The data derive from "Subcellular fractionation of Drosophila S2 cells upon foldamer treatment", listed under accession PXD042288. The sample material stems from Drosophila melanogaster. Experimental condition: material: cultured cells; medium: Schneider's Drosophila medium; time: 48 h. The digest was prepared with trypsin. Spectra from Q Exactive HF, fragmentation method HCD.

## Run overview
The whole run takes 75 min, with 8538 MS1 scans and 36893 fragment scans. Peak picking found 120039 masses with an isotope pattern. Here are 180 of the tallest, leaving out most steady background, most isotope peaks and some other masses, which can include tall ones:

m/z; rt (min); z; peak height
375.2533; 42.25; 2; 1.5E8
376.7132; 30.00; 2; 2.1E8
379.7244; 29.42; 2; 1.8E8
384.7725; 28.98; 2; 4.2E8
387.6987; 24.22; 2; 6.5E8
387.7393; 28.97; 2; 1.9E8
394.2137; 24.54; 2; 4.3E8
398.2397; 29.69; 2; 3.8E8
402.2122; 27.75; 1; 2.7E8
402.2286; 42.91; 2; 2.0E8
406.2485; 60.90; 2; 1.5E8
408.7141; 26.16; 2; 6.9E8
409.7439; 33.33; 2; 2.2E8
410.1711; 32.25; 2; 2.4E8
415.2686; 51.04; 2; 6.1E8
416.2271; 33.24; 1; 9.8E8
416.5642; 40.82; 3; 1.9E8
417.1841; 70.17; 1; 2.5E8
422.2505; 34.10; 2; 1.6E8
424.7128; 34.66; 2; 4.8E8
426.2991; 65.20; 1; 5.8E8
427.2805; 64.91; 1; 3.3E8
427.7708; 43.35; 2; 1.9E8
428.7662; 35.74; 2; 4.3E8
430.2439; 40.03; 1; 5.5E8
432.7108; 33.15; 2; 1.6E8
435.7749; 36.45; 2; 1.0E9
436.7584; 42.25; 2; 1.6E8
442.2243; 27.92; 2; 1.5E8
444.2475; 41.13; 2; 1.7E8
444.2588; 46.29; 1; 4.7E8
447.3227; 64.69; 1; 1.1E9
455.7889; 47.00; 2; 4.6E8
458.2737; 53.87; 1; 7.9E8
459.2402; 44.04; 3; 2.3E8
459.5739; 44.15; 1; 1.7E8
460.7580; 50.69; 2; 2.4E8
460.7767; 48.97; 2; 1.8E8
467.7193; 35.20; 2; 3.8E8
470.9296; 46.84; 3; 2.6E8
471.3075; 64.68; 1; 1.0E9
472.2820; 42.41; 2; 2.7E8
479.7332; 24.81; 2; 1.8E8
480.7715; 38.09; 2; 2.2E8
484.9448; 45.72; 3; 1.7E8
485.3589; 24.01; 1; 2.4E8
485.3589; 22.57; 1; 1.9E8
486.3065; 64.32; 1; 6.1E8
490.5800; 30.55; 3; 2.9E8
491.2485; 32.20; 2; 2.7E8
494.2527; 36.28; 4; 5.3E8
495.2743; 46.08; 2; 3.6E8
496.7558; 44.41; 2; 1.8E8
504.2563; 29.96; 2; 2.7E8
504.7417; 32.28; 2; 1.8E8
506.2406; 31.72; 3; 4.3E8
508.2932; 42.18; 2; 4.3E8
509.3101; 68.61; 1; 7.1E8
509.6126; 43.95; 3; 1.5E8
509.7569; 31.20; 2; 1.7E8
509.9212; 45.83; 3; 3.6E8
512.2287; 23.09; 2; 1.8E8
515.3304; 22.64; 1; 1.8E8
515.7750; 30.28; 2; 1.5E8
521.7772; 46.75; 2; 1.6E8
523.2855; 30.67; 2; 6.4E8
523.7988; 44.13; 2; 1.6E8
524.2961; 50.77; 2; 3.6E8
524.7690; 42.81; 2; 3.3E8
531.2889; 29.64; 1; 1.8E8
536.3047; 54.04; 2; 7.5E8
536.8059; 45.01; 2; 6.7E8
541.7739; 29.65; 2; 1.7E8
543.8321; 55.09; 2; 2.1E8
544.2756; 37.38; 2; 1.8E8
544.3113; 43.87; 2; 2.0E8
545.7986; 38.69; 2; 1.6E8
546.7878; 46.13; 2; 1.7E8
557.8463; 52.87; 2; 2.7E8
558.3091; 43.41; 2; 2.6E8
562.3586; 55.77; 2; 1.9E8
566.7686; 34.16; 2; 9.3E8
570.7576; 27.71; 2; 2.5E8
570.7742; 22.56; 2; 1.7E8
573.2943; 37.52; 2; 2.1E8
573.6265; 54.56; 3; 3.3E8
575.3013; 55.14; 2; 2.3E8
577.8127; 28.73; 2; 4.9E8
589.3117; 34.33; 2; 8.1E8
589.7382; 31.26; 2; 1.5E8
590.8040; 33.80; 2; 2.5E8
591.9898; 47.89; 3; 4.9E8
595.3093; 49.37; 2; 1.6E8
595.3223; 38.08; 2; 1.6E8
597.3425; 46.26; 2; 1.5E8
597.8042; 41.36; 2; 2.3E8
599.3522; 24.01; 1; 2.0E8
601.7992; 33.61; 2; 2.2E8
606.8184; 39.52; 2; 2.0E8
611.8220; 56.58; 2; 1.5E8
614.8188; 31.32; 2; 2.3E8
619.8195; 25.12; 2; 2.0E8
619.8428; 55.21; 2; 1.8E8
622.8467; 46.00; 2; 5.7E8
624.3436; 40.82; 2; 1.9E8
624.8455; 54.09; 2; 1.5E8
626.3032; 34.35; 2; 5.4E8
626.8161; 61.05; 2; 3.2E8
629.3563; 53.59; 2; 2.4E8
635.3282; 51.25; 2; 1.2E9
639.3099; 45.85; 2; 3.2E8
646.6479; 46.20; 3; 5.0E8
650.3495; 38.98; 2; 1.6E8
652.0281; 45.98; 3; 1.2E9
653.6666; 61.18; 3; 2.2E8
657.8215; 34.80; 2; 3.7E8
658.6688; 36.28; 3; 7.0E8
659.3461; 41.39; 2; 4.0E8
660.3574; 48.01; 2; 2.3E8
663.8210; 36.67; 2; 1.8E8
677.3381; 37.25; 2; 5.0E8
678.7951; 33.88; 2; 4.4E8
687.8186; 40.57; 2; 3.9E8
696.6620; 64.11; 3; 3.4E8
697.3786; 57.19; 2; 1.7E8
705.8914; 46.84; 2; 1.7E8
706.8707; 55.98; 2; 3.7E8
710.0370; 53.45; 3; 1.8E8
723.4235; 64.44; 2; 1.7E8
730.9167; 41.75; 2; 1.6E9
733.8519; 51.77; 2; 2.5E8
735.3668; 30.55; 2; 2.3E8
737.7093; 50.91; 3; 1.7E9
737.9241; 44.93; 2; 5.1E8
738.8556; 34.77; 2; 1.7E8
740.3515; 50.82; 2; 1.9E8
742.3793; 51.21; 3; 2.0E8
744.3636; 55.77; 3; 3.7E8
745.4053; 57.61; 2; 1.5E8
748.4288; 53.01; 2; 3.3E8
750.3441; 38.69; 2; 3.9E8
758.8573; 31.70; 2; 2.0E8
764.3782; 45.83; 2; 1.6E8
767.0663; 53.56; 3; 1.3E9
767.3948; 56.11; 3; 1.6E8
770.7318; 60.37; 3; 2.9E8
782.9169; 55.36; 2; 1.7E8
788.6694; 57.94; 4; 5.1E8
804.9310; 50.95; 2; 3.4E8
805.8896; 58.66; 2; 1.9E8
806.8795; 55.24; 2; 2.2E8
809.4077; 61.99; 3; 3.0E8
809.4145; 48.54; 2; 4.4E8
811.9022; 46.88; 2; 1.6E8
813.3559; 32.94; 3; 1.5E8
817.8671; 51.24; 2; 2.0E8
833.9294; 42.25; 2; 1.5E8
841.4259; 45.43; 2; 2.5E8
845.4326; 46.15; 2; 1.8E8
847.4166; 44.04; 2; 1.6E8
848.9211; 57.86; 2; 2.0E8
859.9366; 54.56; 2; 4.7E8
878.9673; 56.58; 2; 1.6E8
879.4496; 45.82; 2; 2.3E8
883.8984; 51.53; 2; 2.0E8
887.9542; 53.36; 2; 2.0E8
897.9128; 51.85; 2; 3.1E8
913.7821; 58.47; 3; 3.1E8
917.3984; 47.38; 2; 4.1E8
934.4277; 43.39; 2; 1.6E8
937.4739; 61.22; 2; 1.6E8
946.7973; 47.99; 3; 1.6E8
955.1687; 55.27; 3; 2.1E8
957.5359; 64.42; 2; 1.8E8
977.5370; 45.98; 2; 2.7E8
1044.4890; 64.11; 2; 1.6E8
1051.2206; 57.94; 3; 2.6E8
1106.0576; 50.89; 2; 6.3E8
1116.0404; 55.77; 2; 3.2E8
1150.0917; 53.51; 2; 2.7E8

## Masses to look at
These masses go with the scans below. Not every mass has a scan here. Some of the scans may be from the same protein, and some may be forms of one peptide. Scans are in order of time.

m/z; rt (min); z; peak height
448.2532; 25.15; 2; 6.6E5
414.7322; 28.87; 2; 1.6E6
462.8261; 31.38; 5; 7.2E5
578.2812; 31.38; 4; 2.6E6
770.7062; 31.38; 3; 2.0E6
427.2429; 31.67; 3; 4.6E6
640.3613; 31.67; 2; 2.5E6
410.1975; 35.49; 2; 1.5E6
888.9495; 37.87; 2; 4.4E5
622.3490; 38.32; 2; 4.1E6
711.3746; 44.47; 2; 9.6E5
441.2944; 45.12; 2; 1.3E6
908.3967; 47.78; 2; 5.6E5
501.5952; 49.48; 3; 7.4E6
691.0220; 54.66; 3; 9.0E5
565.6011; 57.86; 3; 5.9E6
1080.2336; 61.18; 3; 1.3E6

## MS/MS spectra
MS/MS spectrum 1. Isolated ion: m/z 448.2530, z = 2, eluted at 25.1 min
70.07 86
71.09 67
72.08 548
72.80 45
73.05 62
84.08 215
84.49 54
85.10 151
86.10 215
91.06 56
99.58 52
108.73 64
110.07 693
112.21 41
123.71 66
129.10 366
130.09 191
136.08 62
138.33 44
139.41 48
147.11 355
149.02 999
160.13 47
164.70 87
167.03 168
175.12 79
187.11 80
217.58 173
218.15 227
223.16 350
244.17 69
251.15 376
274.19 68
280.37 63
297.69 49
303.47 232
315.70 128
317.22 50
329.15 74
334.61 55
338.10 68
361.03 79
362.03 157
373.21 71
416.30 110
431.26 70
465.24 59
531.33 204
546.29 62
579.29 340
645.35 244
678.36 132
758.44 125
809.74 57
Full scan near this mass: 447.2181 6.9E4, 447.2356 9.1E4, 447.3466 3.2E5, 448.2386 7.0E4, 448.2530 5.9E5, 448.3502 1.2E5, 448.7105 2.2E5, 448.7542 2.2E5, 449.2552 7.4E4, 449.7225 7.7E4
Interpretation: HLVDNVAK, 99%
From: Nucleolar GTP-binding protein 1 (Non1, Q9V411)
Fragment assignments: 72.08 Imm-V; 84.08 Imm-K-NH3; 86.10 Imm-L/I; 110.07 Imm-H; 129.10 y1-H2O; 130.09 y1-NH3; 147.11 y1; 218.15 y2; 223.16 a2; 251.15 b2; 317.22 y3; 329.15 int(VDN); 431.26 y4; 465.24 b4; 546.29 y5; 579.29 b5; 645.35 y6; 678.36 b6; 758.44 y7

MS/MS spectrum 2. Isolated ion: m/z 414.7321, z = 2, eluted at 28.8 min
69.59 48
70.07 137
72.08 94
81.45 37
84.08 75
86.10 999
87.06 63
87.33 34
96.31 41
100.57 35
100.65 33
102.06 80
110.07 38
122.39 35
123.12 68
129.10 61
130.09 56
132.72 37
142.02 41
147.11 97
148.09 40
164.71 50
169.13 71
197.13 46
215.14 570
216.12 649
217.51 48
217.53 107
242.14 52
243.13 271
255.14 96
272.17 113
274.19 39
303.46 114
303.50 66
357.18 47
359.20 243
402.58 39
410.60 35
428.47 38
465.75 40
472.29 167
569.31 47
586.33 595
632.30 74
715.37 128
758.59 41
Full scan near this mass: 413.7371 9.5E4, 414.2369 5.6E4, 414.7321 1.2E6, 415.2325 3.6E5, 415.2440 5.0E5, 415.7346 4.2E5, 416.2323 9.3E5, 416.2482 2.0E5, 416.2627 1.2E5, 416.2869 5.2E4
Interpretation: LENLSPR, 99%
From: Protein valois (vls, Q9VIP8)
Fragment assignments: 70.07 Imm-P; 86.10 Imm-L/I; 87.06 Imm-N; 102.06 Imm-E; 215.14 a2; 243.13 b2; 255.14 y2-NH3; 272.17 y2; 357.18 b3; 359.20 y3; 472.29 y4; 569.31 y5-NH3; 586.33 y5; 715.37 y6

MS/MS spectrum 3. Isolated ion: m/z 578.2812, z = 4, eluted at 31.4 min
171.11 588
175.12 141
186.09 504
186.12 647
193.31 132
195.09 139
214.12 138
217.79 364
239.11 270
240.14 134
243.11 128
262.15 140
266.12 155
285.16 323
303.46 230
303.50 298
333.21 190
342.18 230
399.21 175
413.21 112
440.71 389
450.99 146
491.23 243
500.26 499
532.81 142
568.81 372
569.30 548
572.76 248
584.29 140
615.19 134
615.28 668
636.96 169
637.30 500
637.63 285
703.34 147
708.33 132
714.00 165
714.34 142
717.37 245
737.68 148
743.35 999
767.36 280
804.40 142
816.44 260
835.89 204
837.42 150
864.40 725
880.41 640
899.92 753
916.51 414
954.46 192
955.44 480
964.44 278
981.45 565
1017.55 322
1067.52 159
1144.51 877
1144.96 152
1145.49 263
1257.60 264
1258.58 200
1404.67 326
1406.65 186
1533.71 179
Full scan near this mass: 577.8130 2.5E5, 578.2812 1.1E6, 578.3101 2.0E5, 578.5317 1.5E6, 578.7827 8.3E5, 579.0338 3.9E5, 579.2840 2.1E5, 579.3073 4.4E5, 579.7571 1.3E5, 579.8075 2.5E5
Interpretation: VANVQAGHEFIYTHQDTHSR, 99%
From: Protein valois (vls, Q9VIP8)
Fragment assignments: 171.11 b2; 175.12 y1; 186.09 int(AN); 186.12 int(NV-CO); 195.09 int(GH); 214.12 int(NV); 239.11 int(TH); 262.15 y2; 266.12 int(HQ); 285.16 b3; 342.18 int(NVQ); 399.21 y3; 413.21 int(ANVQ); 440.71 y7^2+; 491.23 y8^2+; 500.26 y4; 572.76 y9^2+; 615.28 y5; 714.00 y18^3+; 737.68 y19^3+; 743.35 y6; 767.36 y12^2+; 835.89 y13^2+; 864.40 y14^2+; 880.41 y7; 899.92 y15^2+; 955.44 y16-NH3^2+; 981.45 y8; 1144.51 y9; 1257.60 y10; 1404.67 y11; 1533.71 y12

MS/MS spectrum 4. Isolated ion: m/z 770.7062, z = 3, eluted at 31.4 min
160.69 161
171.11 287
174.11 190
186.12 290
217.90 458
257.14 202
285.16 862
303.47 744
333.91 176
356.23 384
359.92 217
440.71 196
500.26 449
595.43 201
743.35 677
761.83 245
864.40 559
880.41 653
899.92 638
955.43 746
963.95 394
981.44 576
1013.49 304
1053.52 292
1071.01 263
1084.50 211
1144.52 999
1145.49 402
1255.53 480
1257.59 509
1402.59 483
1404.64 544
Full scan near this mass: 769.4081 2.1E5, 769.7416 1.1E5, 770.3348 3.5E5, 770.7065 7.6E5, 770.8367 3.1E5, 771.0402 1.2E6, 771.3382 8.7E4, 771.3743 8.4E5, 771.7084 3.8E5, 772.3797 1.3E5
The same neutral mass as scan 3, in a different charge state and at about the same time. Recurring here: that scan's y6, y7, y7^2+, y8, y9, y10, y14^2+ and y15^2+.
Interpretation: VANVQAGHEFIYTHQDTHSR, 99%
From: Protein valois (vls, Q9VIP8)
Fragment assignments: 171.11 b2; 285.16 b3; 440.71 y7^2+; 500.26 y4; 743.35 y6; 864.40 y14^2+; 880.41 y7; 899.92 y15^2+; 955.43 y16-NH3^2+; 963.95 y16^2+; 981.44 y8; 1013.49 y17^2+; 1053.52 b10; 1144.52 y9; 1257.59 y10

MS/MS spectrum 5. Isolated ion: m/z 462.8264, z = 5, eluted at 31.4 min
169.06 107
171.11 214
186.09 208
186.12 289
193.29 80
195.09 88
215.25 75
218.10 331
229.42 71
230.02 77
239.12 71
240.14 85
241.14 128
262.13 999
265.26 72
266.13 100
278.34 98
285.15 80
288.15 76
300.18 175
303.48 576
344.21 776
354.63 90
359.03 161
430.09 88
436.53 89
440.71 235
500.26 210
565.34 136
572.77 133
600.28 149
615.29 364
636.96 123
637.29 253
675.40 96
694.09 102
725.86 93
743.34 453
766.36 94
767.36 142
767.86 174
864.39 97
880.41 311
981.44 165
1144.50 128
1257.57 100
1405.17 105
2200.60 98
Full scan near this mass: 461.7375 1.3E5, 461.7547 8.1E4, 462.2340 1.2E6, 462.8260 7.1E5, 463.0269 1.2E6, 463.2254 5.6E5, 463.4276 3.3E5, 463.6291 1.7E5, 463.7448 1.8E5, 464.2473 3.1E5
The same neutral mass as scan 3, at another charge and at about the same time. The peaks in common include scan 3's y7, y7^2+, y8, y9, y9^2+, y10, y12^2+ and y14^2+.
Interpretation: VANVQAGHEFIYTHQDTHSR, 99%
From: Protein valois (vls, Q9VIP8)
Fragment assignments: 171.11 b2; 266.13 int(AGH); 285.15 b3; 440.71 y7^2+; 500.26 y4; 572.77 y9^2+; 600.28 y15^3+; 615.29 y5; 743.34 y6; 767.36 y12^2+; 767.86 y12^2+ 13C; 864.39 y14^2+; 880.41 y7; 981.44 y8; 1144.50 y9; 1257.57 y10

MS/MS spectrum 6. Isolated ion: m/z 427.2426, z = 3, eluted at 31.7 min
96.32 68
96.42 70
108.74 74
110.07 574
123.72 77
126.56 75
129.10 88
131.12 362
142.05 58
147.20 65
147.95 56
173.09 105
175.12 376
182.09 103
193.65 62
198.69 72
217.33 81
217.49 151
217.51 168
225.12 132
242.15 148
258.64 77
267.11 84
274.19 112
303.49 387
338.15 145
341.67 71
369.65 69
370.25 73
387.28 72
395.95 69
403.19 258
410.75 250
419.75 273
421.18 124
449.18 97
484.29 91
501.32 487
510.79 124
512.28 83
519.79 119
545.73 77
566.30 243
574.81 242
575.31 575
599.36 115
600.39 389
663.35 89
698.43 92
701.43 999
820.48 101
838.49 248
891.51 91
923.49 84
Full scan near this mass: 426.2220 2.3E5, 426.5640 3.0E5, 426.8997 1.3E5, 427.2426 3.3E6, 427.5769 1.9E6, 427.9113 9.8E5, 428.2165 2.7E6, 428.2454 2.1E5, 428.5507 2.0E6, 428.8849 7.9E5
Interpretation: LQAEHTVNIVR, 99%
From: Protein valois (vls, Q9VIP8)
Fragment assignments: 110.07 Imm-H; 175.12 y1; 225.12 b2-NH3; 242.15 b2; 274.19 y2; 338.15 int(AEH); 370.25 y3-NH3; 387.28 y3; 410.75 y7-H2O^2+; 419.75 y7^2+; 484.29 y4-NH3; 501.32 y4; 510.79 y9-H2O^2+; 519.79 y9^2+; 574.81 y10-H2O^2+; 575.31 y10-NH3^2+; 600.39 y5; 701.43 y6; 820.48 y7-H2O; 838.49 y7

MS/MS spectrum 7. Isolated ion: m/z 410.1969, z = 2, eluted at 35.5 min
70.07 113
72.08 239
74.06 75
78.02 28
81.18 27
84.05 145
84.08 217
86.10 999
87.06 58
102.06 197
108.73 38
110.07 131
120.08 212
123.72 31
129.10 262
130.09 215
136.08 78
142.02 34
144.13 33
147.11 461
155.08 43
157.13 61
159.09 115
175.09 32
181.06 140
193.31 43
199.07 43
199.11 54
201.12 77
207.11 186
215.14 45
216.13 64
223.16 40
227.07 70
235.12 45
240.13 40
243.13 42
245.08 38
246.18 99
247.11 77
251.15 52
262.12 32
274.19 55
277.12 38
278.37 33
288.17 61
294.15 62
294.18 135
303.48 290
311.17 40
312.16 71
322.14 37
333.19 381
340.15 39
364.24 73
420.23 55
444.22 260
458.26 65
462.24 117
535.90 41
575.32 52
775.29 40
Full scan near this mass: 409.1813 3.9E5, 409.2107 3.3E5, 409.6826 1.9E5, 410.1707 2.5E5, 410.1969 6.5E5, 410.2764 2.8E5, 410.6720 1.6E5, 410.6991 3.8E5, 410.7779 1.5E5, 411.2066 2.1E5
Interpretation: no reliable match

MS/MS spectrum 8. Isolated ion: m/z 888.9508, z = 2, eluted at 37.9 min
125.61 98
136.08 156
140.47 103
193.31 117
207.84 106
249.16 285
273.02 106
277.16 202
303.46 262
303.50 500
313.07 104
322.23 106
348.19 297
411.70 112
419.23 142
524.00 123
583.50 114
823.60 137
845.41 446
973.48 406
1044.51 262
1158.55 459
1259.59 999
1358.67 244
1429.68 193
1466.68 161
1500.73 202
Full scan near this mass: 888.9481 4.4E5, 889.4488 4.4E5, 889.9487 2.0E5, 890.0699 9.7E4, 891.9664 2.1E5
Interpretation: YIAAVTNAQGQNEIER, 99%
From: Unconventional myosin ID (Myo31DF, Q23978)
Fragment assignments: 136.08 Imm-Y; 249.16 a2; 277.16 b2; 348.19 b3; 419.23 b4; 845.41 y7; 973.48 y8; 1044.51 y9; 1158.55 y10; 1259.59 y11; 1358.67 y12; 1429.68 y13; 1500.73 y14

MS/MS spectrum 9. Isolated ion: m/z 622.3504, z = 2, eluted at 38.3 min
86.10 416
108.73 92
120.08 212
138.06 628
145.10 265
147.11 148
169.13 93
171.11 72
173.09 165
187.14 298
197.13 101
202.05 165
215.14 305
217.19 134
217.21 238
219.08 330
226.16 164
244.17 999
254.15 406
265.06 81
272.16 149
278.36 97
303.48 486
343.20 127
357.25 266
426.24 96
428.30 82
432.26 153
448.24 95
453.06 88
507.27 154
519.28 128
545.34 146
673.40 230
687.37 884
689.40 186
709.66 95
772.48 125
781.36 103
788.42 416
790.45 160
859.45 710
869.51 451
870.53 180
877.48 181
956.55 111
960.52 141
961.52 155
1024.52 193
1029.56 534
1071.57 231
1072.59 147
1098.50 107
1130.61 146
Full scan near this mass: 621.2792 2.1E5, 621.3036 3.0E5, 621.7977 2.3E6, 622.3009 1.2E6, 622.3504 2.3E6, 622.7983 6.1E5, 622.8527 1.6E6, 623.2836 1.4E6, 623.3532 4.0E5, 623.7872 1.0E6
Interpretation: LTGLATPAASVDK, 99%
From: Protein valois (vls, Q9VIP8)
Fragment assignments: 86.10 Imm-L/I; 147.11 y1; 171.11 int(GL); 187.14 a2; 197.13 b2-H2O; 215.14 b2; 244.17 a3; 254.15 b3-H2O; 272.16 b3; 343.20 y3-H2O; 426.24 int(PAASV); 448.24 y4; 519.28 y5; 687.37 y7; 788.42 y8; 859.45 y9; 1029.56 y11; 1130.61 y12
Probable co-eluting peptide: TADSPVQISAVR, charge 2, m/z 622.34; its peaks: 173.09 b2; 432.26 y4; 545.34 y5; 673.40 y6; 956.55 y9

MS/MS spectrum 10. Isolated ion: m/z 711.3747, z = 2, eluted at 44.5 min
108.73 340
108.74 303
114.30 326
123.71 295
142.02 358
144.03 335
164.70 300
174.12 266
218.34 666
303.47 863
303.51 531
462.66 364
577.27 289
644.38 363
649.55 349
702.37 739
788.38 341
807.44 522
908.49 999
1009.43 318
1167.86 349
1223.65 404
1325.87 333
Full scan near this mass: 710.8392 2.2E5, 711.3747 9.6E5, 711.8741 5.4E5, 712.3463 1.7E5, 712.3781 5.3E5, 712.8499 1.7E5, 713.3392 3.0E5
Interpretation: QASNLTYLEQVR, 90%
From: Nucleolar GTP-binding protein 1 (Non1, Q9V411)
Fragment assignments: 644.38 y5; 702.37 precursor-H2O^2+; 807.44 y6; 908.49 y7

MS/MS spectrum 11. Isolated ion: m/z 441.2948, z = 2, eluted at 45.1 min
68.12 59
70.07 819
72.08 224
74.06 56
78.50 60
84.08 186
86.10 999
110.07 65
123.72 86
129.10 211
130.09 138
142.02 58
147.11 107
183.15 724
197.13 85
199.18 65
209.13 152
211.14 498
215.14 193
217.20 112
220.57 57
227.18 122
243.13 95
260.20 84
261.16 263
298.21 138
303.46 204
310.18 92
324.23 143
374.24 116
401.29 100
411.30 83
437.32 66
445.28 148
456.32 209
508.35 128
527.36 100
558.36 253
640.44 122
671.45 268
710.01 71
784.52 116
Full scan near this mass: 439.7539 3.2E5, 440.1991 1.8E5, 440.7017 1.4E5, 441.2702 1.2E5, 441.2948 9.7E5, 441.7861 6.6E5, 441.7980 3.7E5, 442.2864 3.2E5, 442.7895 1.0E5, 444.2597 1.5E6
Interpretation: PLILAINK, 99%
From: Nucleolar GTP-binding protein 1 (Non1, Q9V411)
Fragment assignments: 70.07 Imm-P; 84.08 Imm-K-NH3; 86.10 Imm-L/I; 129.10 y1-H2O; 130.09 y1-NH3; 147.11 y1; 183.15 a2; 199.18 int(LI-CO); 211.14 b2; 227.18 int(LI); 261.16 y2; 298.21 int(ILA); 324.23 b3; 374.24 y3; 411.30 int(LILA); 437.32 b4; 445.28 y4; 508.35 b5; 558.36 y5; 671.45 y6; 784.52 y7

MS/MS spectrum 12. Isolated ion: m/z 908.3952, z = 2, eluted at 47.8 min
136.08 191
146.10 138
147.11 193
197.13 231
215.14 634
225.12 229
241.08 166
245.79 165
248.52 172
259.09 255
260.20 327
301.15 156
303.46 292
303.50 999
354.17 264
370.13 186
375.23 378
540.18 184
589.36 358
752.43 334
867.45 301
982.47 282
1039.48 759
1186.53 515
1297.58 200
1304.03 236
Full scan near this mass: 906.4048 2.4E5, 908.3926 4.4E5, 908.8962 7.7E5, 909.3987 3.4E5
Interpretation: EIEEEM(ox)GDDYTLDLK, 99%
From: Nucleolar GTP-binding protein 1 (Non1, Q9V411)
Fragment assignments: 136.08 Imm-Y; 147.11 y1; 215.14 a2; 225.12 b2-H2O; 241.08 int(EE-H2O); 259.09 int(EE); 260.20 y2; 354.17 b3-H2O; 375.23 y3; 589.36 y5; 752.43 y6; 867.45 y7; 982.47 y8; 1039.48 y9; 1186.53 y10; 1297.58 y11-H2O

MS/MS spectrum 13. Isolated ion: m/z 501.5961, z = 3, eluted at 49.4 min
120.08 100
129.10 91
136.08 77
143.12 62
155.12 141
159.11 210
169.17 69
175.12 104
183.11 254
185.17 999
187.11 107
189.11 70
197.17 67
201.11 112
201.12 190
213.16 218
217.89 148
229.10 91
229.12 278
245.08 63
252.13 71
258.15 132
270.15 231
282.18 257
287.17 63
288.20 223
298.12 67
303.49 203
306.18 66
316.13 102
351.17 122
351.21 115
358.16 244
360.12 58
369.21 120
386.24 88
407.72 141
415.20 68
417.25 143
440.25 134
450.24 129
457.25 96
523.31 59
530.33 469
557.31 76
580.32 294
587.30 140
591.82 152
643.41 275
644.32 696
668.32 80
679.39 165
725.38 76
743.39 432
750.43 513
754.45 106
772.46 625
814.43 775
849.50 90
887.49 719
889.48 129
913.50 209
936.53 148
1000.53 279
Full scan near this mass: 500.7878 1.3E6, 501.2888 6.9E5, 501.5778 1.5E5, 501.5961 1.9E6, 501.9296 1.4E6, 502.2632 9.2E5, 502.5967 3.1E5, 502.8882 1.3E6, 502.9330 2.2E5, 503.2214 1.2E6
Interpretation: KEKEEAELEELR, 70%
From: GH11784p (Dmel\CG7183, Q9VEB6), if the peptide is right
Fragment assignments: 175.12 y1; 258.15 b2; 288.20 y2; 369.21 b3-NH3; 386.24 b3; 417.25 y3

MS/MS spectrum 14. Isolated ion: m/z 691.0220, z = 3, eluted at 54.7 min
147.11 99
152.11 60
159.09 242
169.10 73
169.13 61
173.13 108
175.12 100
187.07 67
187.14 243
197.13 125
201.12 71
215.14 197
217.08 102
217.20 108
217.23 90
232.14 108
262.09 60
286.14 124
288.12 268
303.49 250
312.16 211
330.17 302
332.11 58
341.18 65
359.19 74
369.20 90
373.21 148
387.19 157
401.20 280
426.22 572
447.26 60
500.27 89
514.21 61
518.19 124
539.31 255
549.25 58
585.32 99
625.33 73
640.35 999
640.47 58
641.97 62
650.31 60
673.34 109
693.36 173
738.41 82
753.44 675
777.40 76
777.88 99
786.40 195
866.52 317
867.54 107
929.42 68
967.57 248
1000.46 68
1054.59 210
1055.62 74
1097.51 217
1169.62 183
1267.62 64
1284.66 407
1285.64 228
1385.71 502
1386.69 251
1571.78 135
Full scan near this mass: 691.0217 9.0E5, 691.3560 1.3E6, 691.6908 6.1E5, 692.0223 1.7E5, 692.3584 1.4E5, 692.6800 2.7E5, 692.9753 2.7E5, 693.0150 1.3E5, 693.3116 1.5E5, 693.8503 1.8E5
Interpretation: LTDAVWTDDSTLITIGHGR, 99%
From: Protein valois (vls, Q9VIP8)
Fragment assignments: 159.09 Imm-W; 175.12 y1; 187.07 int(DA); 187.14 a2; 197.13 b2-H2O; 215.14 b2; 217.08 int(TD); 232.14 y2; 286.14 int(DAV); 288.12 int(TDA); 312.16 b3-H2O; 330.17 b3; 332.11 int(TDD); 369.20 y3; 373.21 a4; 387.19 int(TDAV); 401.20 b4; 426.22 y4; 500.27 b5; 518.19 int(WTDD); 539.31 y5; 585.32 y11^2+; 640.35 y6; 693.36 y13^2+; 753.44 y7; 777.40 y14-H2O^2+; 777.88 y14-NH3^2+; 786.40 y14^2+; 866.52 y8; 967.57 y9; 1054.59 y10; 1169.62 y11; 1267.62 y12-NH3; 1284.66 y12; 1385.71 y13; 1571.78 y14

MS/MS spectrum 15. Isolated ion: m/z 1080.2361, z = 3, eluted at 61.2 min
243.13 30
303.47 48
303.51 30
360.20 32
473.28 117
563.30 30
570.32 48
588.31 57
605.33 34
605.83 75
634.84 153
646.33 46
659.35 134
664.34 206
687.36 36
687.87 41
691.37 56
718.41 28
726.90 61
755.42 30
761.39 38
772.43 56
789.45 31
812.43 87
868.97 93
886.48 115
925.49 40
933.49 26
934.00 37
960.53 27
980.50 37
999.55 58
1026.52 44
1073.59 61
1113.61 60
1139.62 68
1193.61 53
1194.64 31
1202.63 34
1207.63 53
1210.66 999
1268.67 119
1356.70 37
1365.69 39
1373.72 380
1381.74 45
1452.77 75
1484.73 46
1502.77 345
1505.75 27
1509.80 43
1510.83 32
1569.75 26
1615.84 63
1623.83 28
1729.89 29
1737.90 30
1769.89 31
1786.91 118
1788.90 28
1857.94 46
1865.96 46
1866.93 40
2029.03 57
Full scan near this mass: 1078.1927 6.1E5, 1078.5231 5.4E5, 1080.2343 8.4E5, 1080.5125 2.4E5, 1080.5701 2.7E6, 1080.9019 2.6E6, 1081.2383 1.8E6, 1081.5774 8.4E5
Interpretation: TPVTHQPPPALELAGNLEYPNLNIADLNAR, 99%
From: Protein valois (vls, Q9VIP8)
Fragment assignments: 243.13 int(LE); 360.20 y3; 473.28 y4; 570.32 b11^2+; 588.31 y5; 605.33 int(PPPALE); 605.83 y11^2+; 634.84 b12^2+; 646.33 b6-H2O; 659.35 y6; 664.34 b6; 687.36 y12^2+; 687.87 y12^2+ 13C; 691.37 b13^2+; 726.90 b14^2+; 755.42 b15^2+; 761.39 b7; 772.43 y7; 812.43 b16^2+; 868.97 b17^2+; 886.48 y8; 933.49 b18^2+; 999.55 y9; 1026.52 b10; 1113.61 y10; 1139.62 b11; 1193.61 y11-NH3; 1210.66 y11; 1268.67 b12; 1356.70 y12-NH3; 1373.72 y12; 1381.74 b13; 1452.77 b14; 1484.73 y13-H2O; 1502.77 y13; 1509.80 b15; 1615.84 y14; 1623.83 b16; 1729.89 y15; 1769.89 y16-NH3; 1786.91 y16; 1857.94 y17; 1865.96 b18; 2029.03 b19

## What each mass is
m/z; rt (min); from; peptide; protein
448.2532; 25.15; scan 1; HLVDNVAK; Non1
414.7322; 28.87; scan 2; LENLSPR; vls
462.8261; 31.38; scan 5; VANVQAGHEFIYTHQDTHSR; vls
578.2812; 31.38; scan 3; VANVQAGHEFIYTHQDTHSR; vls
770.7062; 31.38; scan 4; VANVQAGHEFIYTHQDTHSR; vls
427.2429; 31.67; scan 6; LQAEHTVNIVR; vls
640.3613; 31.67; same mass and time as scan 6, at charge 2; LQAEHTVNIVR; vls
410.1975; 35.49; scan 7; unknown; -
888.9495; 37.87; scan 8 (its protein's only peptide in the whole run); YIAAVTNAQGQNEIER; Myo31DF (rests on one peptide)
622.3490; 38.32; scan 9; LTGLATPAASVDK; vls
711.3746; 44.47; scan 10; QASNLTYLEQVR; Non1
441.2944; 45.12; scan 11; PLILAINK; Non1
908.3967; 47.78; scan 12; EIEEEM(ox)GDDYTLDLK; Non1
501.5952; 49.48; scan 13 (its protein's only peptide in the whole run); KEKEEAELEELR (uncertain); GH11784p (Q9VEB6), if the peptide is right (rests on one peptide)
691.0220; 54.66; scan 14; LTDAVWTDDSTLITIGHGR; vls
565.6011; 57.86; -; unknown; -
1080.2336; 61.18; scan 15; TPVTHQPPPALELAGNLEYPNLNIADLNAR; vls

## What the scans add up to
- Scans 1, 10, 11 and 12: 4 peptides of Nucleolar GTP-binding protein 1 (Non1, Q9V411). These scans cover residues 104-111, 144-155, 283-290 and 402-416 of its 652 residues.
- Scans 2, 3, 4, 5, 6, 9, 14 and 15: 6 peptides of Protein valois (vls, Q9VIP8). These scans cover residues 12-48, 100-110, 203-215 and 321-359 of its 367 residues.